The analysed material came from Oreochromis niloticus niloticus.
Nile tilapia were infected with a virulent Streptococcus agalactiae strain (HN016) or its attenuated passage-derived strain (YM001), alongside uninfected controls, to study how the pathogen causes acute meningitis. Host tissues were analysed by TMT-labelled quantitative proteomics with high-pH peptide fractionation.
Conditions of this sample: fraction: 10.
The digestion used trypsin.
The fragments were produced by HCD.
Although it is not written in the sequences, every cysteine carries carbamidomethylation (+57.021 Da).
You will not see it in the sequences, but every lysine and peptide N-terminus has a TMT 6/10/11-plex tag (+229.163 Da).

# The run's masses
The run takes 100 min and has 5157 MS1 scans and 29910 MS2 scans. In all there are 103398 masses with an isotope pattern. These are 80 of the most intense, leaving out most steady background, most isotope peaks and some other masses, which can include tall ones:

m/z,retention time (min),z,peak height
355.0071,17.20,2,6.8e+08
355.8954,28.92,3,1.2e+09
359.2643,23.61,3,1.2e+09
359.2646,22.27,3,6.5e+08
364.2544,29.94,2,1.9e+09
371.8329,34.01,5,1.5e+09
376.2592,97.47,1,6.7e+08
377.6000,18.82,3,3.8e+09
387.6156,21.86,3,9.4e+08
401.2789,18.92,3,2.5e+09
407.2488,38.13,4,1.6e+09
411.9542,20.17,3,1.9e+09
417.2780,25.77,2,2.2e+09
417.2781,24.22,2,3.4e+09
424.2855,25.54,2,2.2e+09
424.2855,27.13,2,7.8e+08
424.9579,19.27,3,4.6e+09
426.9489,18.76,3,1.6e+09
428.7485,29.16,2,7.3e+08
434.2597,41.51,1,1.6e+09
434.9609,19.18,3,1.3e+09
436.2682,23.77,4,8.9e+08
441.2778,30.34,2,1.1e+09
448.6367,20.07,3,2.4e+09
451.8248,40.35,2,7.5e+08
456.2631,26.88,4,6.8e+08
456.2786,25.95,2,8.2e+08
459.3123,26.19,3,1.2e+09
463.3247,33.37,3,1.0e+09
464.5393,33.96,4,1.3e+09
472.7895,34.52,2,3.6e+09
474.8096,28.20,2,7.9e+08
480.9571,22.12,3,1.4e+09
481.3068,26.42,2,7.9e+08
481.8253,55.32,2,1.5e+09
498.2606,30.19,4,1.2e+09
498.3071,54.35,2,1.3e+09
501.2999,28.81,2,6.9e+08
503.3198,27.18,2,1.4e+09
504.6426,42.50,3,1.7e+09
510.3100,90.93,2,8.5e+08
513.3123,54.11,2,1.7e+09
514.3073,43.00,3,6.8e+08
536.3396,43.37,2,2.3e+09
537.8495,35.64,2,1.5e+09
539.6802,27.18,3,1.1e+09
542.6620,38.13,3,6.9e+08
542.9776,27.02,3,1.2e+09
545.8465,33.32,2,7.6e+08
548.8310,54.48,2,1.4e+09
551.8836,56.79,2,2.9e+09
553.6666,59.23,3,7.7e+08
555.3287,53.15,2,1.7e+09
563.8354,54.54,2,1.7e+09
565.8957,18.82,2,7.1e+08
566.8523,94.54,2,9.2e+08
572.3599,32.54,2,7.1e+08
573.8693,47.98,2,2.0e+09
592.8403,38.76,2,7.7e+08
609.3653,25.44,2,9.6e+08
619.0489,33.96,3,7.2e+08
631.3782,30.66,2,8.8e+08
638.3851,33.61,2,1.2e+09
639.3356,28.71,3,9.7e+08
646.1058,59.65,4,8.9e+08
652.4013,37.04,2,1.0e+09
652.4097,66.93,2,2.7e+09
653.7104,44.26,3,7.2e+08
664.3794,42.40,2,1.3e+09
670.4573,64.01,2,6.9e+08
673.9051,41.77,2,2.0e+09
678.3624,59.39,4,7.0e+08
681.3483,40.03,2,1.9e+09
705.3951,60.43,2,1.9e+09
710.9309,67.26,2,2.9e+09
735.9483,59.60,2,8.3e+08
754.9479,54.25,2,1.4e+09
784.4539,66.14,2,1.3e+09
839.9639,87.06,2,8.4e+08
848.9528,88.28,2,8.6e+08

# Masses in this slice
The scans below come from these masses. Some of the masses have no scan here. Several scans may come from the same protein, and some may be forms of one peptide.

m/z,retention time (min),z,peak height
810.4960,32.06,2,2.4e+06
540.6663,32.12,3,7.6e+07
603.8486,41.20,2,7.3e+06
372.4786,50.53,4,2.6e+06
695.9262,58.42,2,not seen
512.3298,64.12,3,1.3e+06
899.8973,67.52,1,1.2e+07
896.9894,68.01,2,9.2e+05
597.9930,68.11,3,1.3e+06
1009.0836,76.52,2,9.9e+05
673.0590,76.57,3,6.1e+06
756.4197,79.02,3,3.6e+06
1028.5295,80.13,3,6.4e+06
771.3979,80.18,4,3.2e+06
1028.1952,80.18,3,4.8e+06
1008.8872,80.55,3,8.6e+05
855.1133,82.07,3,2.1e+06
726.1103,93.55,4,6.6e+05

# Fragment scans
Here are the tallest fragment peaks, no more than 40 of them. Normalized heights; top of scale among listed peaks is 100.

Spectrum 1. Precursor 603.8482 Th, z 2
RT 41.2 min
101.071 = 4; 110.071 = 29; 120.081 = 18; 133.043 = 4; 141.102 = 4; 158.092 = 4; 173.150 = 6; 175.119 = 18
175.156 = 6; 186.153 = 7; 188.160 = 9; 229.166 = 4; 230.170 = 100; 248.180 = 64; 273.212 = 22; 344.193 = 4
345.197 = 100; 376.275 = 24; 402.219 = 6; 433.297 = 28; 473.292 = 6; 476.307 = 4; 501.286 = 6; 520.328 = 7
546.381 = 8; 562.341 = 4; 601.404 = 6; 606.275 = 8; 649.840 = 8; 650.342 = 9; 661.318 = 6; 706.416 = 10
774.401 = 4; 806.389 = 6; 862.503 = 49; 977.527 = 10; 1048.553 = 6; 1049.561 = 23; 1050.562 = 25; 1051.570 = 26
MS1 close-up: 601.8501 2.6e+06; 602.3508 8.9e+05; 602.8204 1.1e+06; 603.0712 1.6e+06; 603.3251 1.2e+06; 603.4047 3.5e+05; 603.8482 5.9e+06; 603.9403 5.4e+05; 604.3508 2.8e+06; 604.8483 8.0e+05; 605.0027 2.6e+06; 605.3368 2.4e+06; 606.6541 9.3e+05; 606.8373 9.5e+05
Hits:
1. DGVCLGK (confidence 99%)
Assigned peaks: y1 at 376.28; y2 at 433.30; y3 at 546.38; y4 at 706.42; y6 at 862.50; b1 at 345.20; b2 at 402.22; b3 at 501.29; b4 at 661.32; b5 at 774.40; a3 at 473.29; imm(C(cam)) at 133.04; intact tag at 230.17

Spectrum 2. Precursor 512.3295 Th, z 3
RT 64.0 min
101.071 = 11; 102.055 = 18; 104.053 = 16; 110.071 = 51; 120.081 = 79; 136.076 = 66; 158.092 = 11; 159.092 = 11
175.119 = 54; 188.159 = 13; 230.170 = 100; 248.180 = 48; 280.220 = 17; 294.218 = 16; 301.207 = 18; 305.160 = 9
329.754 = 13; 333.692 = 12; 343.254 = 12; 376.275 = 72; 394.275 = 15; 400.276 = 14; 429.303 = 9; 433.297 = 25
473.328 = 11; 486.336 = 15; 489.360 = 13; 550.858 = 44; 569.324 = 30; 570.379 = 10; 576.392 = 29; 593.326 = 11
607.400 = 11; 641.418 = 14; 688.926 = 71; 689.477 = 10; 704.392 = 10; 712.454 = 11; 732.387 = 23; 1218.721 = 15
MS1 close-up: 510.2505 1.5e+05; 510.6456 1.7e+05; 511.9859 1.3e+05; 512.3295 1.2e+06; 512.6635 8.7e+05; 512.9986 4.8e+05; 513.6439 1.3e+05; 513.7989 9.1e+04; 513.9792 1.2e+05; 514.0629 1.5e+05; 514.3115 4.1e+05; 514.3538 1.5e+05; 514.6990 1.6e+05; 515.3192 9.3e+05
Hits:
1. KVTIAELFR (confidence 99%)
Assigned peaks: y1 at 175.12; b1(2+) at 294.22; b3(2+) at 394.28; b5(2+) at 486.34; b6(2+) at 550.86; b7(2+) at 607.40; y1-NH3 at 158.09; y2-NH3 at 305.16; imm(E) at 102.06; imm(F) at 120.08; intact tag at 230.17

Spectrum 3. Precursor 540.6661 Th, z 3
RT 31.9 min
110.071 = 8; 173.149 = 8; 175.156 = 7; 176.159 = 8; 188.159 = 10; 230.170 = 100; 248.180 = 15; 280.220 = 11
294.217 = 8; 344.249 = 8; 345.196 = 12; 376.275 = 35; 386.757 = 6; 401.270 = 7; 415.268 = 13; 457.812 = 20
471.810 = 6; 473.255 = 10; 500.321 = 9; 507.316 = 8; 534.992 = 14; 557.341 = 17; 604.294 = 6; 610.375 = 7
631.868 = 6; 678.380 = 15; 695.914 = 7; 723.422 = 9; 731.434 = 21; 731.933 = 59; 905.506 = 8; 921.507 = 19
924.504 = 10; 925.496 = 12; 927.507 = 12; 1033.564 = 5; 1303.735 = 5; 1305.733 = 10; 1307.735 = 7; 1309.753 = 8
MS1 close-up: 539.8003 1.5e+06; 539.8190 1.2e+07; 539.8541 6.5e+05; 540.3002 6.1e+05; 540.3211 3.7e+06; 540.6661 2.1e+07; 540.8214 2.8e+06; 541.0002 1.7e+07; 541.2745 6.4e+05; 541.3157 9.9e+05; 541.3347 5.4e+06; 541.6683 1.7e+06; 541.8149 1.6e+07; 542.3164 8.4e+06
Hits:
1. KQGGLGNMK (confidence 99%)
Assigned peaks: y1 at 376.28; y2 at 507.32; y4 at 678.38; y7 at 905.51; y8 at 1033.56; b1(2+) at 294.22; b3(2+) at 386.76; b4(2+) at 415.27; b5(2+) at 471.81; b6(2+) at 500.32; b7(2+) at 557.34; precursor-NH3(3+) at 534.99; intact tag at 230.17

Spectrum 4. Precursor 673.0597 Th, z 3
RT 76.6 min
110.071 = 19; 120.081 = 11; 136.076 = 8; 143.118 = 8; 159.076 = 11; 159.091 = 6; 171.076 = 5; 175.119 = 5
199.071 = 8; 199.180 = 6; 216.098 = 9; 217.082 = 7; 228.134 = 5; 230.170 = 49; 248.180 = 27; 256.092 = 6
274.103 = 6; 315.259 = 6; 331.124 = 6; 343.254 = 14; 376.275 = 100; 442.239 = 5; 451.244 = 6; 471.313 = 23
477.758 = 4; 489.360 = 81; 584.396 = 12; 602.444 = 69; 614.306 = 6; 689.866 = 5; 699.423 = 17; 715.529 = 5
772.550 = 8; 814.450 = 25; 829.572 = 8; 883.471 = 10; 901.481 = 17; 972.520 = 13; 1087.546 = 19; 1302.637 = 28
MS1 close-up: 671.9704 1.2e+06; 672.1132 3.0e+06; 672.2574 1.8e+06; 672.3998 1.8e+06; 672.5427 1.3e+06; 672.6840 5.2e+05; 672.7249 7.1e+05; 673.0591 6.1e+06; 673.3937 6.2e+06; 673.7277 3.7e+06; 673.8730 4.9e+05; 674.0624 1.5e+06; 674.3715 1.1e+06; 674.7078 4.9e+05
Hits:
1. LQLDDSADTGGILLK (confidence 99%)
Assigned peaks: y1 at 376.28; y2 at 489.36; y3 at 602.44; y4 at 715.53; y5 at 772.55; y6 at 829.57; b1 at 343.25; b2 at 471.31; b3 at 584.40; b4 at 699.42; b5 at 814.45; b6 at 901.48; b7 at 972.52; b8 at 1087.55; b11 at 1302.64; b6-H2O at 883.47; a1 at 315.26; SA internal at 159.08; DT-H2O internal at 199.07; TGG internal at 216.10; DT internal at 217.08; GGI internal at 228.13; DSA-H2O internal at 256.09; DSA internal at 274.10; DTGG internal at 331.12; intact tag at 230.17

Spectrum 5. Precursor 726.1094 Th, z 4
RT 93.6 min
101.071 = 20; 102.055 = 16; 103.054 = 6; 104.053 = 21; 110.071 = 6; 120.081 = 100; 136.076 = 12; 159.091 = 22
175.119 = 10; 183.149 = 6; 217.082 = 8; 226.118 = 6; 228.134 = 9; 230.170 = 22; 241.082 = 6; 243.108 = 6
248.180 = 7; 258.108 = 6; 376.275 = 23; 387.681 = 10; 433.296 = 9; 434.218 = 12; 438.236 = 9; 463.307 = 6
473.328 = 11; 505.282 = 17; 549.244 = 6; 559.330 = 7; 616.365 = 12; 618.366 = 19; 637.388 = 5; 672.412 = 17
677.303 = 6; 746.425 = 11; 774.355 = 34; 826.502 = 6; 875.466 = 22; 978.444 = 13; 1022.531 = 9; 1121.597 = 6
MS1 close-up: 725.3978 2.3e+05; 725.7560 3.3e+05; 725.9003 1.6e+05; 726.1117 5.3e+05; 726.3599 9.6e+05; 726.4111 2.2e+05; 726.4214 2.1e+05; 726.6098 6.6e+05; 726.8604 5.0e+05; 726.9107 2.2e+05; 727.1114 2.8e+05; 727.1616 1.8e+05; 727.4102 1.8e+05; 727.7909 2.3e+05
Hits:
1. SSTLQEFVQNLSQTMGFPQDQMR (confidence 99%)
Assigned peaks: y1 at 175.12; y3 at 434.22; y4 at 549.24; y5 at 677.30; y6 at 774.36; y6(2+) at 387.68; y8 at 978.44; b3 at 505.28; b4 at 618.37; b5 at 746.43; b6 at 875.47; b7 at 1022.53; b8 at 1121.60; PQ internal at 226.12; VQ internal at 228.13; QN internal at 243.11; QE internal at 258.11; imm(Q) at 101.07; imm(E) at 102.06; imm(M) at 104.05; imm(F) at 120.08; intact tag at 230.17

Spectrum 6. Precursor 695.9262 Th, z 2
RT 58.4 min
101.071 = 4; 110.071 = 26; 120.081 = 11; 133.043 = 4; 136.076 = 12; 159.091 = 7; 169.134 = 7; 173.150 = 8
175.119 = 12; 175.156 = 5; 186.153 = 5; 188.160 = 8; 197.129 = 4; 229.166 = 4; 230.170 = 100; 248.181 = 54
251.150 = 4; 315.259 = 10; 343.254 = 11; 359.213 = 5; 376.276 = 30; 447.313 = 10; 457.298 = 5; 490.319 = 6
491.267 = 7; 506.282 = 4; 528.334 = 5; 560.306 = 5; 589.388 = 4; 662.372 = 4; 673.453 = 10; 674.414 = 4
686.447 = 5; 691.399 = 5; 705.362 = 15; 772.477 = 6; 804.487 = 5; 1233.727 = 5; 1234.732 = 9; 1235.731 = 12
Hits:
1. CGLLTLQK (confidence 30%)
Assigned peaks: y1 at 376.28; b3 at 560.31; imm(Q) at 101.07; imm(C(cam)) at 133.04; intact tag at 230.17

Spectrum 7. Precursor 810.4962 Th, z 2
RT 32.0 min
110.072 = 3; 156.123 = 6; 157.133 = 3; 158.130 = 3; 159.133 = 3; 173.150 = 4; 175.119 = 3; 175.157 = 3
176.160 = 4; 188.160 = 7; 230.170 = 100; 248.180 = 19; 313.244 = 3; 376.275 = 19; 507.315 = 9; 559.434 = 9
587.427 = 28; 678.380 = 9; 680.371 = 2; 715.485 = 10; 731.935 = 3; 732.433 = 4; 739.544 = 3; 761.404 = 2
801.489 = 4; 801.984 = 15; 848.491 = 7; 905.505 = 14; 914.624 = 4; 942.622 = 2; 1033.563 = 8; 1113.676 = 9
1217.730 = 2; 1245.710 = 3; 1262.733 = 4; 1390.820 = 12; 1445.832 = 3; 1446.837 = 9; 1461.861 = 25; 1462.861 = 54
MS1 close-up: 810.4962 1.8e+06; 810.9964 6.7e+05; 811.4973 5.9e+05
The same neutral mass as scan 3, at another charge and at about the same time. Recurring here: scan 3's y1, y2, y4, y7 and y8.
Hits:
1. KQGGLGNMK (confidence 99%)
Assigned peaks: y1 at 376.28; y2 at 507.32; y4 at 678.38; y6 at 848.49; y7 at 905.51; y8 at 1033.56; b1 at 587.43; b2 at 715.49; b7 at 1113.68; a1 at 559.43; precursor-H2O(2+) at 801.49; precursor-NH3(2+) at 801.98; intact tag at 230.17

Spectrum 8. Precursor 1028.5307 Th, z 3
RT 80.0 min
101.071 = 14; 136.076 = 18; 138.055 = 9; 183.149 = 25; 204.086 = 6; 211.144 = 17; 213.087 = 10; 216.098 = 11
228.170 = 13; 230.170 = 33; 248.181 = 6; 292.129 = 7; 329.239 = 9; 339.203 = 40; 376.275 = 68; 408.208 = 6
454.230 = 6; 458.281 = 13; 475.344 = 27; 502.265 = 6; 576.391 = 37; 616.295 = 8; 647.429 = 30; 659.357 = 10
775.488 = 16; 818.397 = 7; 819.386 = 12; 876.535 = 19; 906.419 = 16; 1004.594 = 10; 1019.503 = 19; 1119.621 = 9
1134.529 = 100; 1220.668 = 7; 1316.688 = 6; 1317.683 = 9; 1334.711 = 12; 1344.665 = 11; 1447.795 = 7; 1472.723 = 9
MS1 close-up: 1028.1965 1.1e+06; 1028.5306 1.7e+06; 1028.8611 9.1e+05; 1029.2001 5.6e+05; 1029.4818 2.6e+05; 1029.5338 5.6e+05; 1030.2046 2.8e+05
Hits:
1. VESNCSLDPLQYLNTDQTQATVK with an M+1 precursor (confidence 99%)
Assigned peaks: y1 at 376.28; y2 at 475.34; y3 at 576.39; y4 at 647.43; y5 at 775.49; y6 at 876.54; y7 at 1004.59; y8 at 1119.62; y9 at 1220.67; y10 at 1334.71; y11 at 1447.80; b1 at 329.24; b2 at 458.28; b4 at 659.36; b5 at 819.39; b6 at 906.42; b7 at 1019.50; b8 at 1134.53; b10 at 1344.67; b11 at 1472.72; y10-NH3 at 1317.68; PL-CO internal at 183.15; PL internal at 211.14; DP internal at 213.09; NT internal at 216.10; QY internal at 292.13; PLQ internal at 339.20; DPLQ internal at 454.23; PLQY internal at 502.27; imm(Q) at 101.07; imm(Y) at 136.08; intact tag at 230.17

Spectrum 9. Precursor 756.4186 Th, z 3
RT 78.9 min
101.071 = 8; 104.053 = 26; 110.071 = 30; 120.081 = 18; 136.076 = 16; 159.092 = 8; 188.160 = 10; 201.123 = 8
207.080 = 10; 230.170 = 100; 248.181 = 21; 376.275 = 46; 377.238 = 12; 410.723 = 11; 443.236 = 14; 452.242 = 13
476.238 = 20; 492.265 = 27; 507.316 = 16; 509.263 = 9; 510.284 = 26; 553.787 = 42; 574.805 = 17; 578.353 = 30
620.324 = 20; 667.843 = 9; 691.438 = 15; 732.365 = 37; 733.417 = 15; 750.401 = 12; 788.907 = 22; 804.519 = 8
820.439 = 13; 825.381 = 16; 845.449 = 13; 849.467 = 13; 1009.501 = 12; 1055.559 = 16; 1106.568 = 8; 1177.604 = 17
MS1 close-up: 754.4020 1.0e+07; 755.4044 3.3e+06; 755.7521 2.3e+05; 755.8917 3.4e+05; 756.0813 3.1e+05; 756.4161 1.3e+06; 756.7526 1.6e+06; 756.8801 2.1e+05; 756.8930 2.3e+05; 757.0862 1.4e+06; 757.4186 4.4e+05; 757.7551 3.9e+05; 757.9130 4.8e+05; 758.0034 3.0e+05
Hits:
1. MDAKDEWELLAMK (confidence 99%)
Assigned peaks: y1 at 376.28; y2 at 507.32; y3 at 578.35; y4 at 691.44; y5 at 804.52; b2 at 476.24; b5(2+) at 510.28; b6(2+) at 574.81; b7(2+) at 667.84; b8(2+) at 732.37; b9(2+) at 788.91; b10(2+) at 845.45; imm(M) at 104.05; imm(W) at 159.09; intact tag at 230.17

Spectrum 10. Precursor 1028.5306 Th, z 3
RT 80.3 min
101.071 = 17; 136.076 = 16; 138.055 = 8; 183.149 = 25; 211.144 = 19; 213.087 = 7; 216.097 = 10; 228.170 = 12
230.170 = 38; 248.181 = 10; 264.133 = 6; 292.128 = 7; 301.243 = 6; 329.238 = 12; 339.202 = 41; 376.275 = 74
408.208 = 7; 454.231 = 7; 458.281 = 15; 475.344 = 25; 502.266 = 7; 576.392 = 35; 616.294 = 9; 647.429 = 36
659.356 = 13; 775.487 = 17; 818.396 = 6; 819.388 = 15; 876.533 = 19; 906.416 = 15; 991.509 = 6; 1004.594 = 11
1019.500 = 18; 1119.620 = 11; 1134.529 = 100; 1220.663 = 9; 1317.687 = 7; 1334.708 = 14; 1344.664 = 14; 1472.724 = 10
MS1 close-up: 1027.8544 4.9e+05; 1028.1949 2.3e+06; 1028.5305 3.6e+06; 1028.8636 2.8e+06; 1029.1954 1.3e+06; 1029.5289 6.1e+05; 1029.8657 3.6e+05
Hits:
1. VESNCSLDPLQYLNTDQTQATVK with an M+1 precursor (confidence 99%)
Assigned peaks: y1 at 376.28; y2 at 475.34; y3 at 576.39; y4 at 647.43; y5 at 775.49; y6 at 876.53; y7 at 1004.59; y8 at 1119.62; y9 at 1220.66; y10 at 1334.71; b1 at 329.24; b2 at 458.28; b4 at 659.36; b5 at 819.39; b6 at 906.42; b7 at 1019.50; b8 at 1134.53; b10 at 1344.66; b11 at 1472.72; y10-NH3 at 1317.69; a1 at 301.24; a7 at 991.51; PL-CO internal at 183.15; PL internal at 211.14; DP internal at 213.09; NT internal at 216.10; QY-CO internal at 264.13; QY internal at 292.13; PLQ internal at 339.20; DPLQ internal at 454.23; PLQY internal at 502.27; imm(Q) at 101.07; imm(Y) at 136.08; intact tag at 230.17

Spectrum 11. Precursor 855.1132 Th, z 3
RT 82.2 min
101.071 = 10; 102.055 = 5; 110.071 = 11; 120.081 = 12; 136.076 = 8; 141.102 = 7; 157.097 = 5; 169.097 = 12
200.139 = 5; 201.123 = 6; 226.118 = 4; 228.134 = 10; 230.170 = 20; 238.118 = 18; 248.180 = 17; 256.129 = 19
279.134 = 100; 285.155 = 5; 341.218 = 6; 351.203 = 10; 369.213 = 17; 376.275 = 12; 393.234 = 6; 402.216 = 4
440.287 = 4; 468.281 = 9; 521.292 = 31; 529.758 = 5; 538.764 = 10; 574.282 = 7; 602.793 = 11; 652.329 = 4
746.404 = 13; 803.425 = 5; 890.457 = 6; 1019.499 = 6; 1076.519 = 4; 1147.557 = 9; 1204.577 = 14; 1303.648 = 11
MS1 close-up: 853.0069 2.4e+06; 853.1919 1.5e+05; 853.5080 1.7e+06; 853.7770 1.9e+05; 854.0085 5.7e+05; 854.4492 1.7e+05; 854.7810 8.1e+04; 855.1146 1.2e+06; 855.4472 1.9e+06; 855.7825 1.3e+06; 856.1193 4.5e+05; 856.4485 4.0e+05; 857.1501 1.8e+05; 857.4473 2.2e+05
Hits:
1. YQPQGSEGAGVQVTSVPASLVPY (confidence 99%)
Assigned peaks: y2 at 279.13; b1 at 393.23; b2 at 521.29; b4 at 746.40; b5 at 803.43; b6 at 890.46; b7 at 1019.50; b8 at 1076.52; b9 at 1147.56; b10 at 1204.58; b11 at 1303.65; PA-CO internal at 141.10; GV internal at 157.10; PA internal at 169.10; VQ-CO internal at 200.14; VT internal at 201.12; QP internal at 226.12; VQ internal at 228.13; PAS-H2O internal at 238.12; PAS internal at 256.13; GVQ internal at 285.16; PASL internal at 369.21; PASLV internal at 468.28; imm(Q) at 101.07; imm(E) at 102.06; imm(Y) at 136.08; intact tag at 230.17

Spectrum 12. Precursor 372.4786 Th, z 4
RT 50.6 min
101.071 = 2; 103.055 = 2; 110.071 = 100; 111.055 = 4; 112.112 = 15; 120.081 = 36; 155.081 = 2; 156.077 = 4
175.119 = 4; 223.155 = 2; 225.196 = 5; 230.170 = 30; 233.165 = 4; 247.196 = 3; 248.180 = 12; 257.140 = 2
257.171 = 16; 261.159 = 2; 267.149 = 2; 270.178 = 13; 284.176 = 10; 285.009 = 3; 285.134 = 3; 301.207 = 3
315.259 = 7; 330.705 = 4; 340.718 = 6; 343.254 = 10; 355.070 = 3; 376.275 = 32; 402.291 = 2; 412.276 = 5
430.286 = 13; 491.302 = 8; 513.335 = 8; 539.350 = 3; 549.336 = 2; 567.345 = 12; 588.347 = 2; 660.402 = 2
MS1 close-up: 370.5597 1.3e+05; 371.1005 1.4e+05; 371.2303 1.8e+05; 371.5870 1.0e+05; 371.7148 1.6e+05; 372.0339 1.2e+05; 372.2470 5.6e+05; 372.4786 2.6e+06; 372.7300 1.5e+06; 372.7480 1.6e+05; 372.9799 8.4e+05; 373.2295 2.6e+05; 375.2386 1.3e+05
Hits:
1. ISHLFFHK (confidence 99%)
Assigned peaks: y1 at 376.28; y2 at 513.34; y2(2+) at 257.17; y3 at 660.40; y3(2+) at 330.71; b1 at 343.25; b2 at 430.29; b3 at 567.35; b3(2+) at 284.18; b4(2+) at 340.72; b2-H2O at 412.28; b3-H2O at 549.34; a1 at 315.26; a2 at 402.29; a3 at 539.35; LF-CO internal at 233.17; FH-CO internal at 257.14; LF internal at 261.16; FH internal at 285.13; imm(H) at 110.07; imm(F) at 120.08; intact tag at 230.17

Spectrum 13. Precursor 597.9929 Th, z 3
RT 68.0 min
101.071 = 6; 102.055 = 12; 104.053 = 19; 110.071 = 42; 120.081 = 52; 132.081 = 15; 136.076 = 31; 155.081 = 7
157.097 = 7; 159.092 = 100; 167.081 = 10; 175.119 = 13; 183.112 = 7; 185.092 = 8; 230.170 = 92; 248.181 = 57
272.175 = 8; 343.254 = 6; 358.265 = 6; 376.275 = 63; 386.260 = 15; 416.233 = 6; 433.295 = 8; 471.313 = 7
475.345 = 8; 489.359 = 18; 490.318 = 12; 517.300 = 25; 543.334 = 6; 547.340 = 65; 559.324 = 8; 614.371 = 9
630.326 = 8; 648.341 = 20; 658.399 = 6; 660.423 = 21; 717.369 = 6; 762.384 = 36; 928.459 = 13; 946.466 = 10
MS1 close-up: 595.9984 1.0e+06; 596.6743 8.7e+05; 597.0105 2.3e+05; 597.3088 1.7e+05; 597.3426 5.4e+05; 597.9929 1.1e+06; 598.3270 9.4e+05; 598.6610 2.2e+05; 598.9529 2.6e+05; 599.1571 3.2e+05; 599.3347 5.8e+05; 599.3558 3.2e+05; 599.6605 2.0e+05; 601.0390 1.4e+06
Hits:
1. GVMMNPSWIGNK (confidence 99%)
Assigned peaks: y1 at 376.28; y2 at 490.32; y3 at 547.34; y4 at 660.42; b2 at 386.26; b3 at 517.30; b4 at 648.34; b5 at 762.38; b7 at 946.47; b4-H2O at 630.33; b7-H2O at 928.46; a2 at 358.27; PS-CO internal at 157.10; PS-H2O internal at 167.08; PS internal at 185.09; imm(M) at 104.05; imm(W) at 159.09; intact tag at 230.17

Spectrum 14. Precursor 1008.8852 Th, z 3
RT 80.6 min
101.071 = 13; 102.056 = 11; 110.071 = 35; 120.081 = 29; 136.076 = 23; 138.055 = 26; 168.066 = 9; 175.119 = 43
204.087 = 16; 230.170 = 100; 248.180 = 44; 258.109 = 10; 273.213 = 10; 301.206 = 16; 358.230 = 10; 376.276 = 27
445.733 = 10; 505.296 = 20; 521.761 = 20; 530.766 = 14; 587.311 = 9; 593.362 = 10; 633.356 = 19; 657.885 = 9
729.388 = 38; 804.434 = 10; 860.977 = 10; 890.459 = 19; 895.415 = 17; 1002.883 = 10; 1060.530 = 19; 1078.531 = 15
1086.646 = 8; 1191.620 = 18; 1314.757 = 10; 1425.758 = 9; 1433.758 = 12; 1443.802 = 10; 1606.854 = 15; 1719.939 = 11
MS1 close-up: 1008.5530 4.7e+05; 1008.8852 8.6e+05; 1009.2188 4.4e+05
Hits:
1. AGFQQETSLILYEEVKPNLTER with an M+1 precursor (confidence 99%)
Assigned peaks: y1 at 175.12; y6 at 729.39; y7 at 1086.65; y8(2+) at 593.36; y9 at 1314.76; y9(2+) at 657.89; y10 at 1443.80; y11 at 1606.85; y12 at 1719.94; b1 at 301.21; b2 at 358.23; b3 at 505.30; b4 at 633.36; b6 at 890.46; b8 at 1078.53; b9 at 1191.62; b8-H2O at 1060.53; a1 at 273.21; precursor-NH3(3+) at 1002.88; QE internal at 258.11; imm(Q) at 101.07; imm(E) at 102.06; imm(F) at 120.08; imm(Y) at 136.08; intact tag at 230.17

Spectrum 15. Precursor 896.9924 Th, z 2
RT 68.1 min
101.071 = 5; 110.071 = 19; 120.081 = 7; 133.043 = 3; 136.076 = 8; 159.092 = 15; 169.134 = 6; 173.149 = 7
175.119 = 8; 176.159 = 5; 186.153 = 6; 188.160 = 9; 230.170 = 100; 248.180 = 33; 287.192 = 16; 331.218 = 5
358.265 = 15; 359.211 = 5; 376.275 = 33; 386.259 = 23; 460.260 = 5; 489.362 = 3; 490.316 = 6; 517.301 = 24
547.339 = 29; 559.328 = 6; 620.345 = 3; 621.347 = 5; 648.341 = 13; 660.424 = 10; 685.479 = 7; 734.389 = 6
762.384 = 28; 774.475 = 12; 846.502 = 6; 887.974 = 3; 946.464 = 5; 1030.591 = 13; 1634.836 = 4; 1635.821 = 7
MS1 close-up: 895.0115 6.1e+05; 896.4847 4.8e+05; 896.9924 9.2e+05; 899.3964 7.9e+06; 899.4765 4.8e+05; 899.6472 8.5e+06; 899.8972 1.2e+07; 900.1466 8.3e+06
Hits:
1. GVMMNPSWIGNK with an M+1 precursor (confidence 99%)
Assigned peaks: y1 at 376.28; y2 at 490.32; y3 at 547.34; y4 at 660.42; y5 at 846.50; y7 at 1030.59; b1 at 287.19; b2 at 386.26; b3 at 517.30; b4 at 648.34; b5 at 762.38; b7 at 946.46; a2 at 358.27; a4 at 620.35; a5 at 734.39; precursor-NH3(2+) at 887.97; imm(W) at 159.09; intact tag at 230.17; a4 iso1 at 621.35

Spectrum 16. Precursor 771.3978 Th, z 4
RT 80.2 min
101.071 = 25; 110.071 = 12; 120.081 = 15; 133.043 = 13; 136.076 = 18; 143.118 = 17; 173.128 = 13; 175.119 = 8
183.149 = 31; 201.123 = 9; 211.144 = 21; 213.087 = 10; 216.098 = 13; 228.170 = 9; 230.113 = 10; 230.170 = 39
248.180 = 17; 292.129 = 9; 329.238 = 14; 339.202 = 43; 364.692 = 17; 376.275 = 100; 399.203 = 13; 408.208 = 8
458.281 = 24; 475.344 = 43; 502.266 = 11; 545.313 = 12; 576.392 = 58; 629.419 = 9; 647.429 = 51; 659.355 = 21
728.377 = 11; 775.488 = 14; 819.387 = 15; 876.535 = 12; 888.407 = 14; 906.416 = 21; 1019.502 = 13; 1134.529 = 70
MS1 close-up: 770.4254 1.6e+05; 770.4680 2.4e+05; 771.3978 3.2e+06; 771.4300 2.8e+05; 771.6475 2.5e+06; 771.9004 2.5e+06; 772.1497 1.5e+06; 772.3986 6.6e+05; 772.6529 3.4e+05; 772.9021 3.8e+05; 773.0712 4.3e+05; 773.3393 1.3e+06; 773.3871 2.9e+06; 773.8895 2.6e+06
Hits:
1. VESNCSLDPLQYLNTDQTQATVK (confidence 99%)
Assigned peaks: y1 at 376.28; y2 at 475.34; y3 at 576.39; y4 at 647.43; y5 at 775.49; y6 at 876.54; b1 at 329.24; b2 at 458.28; b3 at 545.31; b4 at 659.36; b5 at 819.39; b6 at 906.42; b7 at 1019.50; b8 at 1134.53; y4-H2O at 629.42; b6-H2O at 888.41; SL-CO internal at 173.13; PL-CO internal at 183.15; SL internal at 201.12; PL internal at 211.14; DP internal at 213.09; NT internal at 216.10; QT internal at 230.11; QY internal at 292.13; PLQ internal at 339.20; PLQY internal at 502.27; imm(Q) at 101.07; imm(C(cam)) at 133.04; imm(Y) at 136.08; intact tag at 230.17

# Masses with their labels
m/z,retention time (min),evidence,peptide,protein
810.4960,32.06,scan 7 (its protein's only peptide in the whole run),KQGGLGNMK,prdx2 (rests on one peptide)
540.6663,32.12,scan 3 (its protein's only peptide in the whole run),KQGGLGNMK,prdx2 (rests on one peptide)
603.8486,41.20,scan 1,DGVCLGK,DSC2
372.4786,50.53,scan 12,ISHLFFHK,USP7
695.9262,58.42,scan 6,CGLLTLQK (only a guess),"a variant or close relative of von Willebrand factor A domain-containing protein 5A-like (A0A669D850), if the peptide is right"
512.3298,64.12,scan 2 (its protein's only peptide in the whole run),KVTIAELFR,slc2a3a (rests on one peptide)
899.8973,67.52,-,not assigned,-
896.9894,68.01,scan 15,GVMMNPSWIGNK with an M+1 precursor,DSC2
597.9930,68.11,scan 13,GVMMNPSWIGNK,DSC2
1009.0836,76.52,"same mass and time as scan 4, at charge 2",LQLDDSADTGGILLK,DSC2
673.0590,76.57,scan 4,LQLDDSADTGGILLK,DSC2
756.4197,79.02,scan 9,MDAKDEWELLAMK,von Willebrand factor A domain-containing protein 5A-like (A0A669D850)
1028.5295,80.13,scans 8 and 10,VESNCSLDPLQYLNTDQTQATVK with an M+1 precursor,von Willebrand factor A domain-containing protein 5A-like (A0A669D850)
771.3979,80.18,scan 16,VESNCSLDPLQYLNTDQTQATVK,von Willebrand factor A domain-containing protein 5A-like (A0A669D850)
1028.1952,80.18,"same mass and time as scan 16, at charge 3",VESNCSLDPLQYLNTDQTQATVK,von Willebrand factor A domain-containing protein 5A-like (A0A669D850)
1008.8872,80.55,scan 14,AGFQQETSLILYEEVKPNLTER with an M+1 precursor,USP7
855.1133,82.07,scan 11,YQPQGSEGAGVQVTSVPASLVPY,von Willebrand factor A domain-containing protein 5A-like (A0A669D850)
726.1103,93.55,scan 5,SSTLQEFVQNLSQTMGFPQDQMR,USP7

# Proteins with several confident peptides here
- Scans 1, 4, 13 and 15: 3 peptides of Desmocollin 1 (DSC2, A0A669D6H6). These scans cover residues 654-660, 699-713 and 745-756 of its 898 residues.
- Scans 5, 12 and 14: 3 peptides of Ubiquitin carboxyl-terminal hydrolase 7 (USP7, I3KF52). These scans cover residues 160-167, 612-634 and 737-758 of its 1115 residues.
- Scans 8, 9, 10, 11 and 16: 3 peptides of von Willebrand factor A domain-containing protein 5A-like (LOC102076353, A0A669D850). These scans cover residues 176-198, 215-237 and 782-794 of its 829 residues. Scan 6 may belong here too.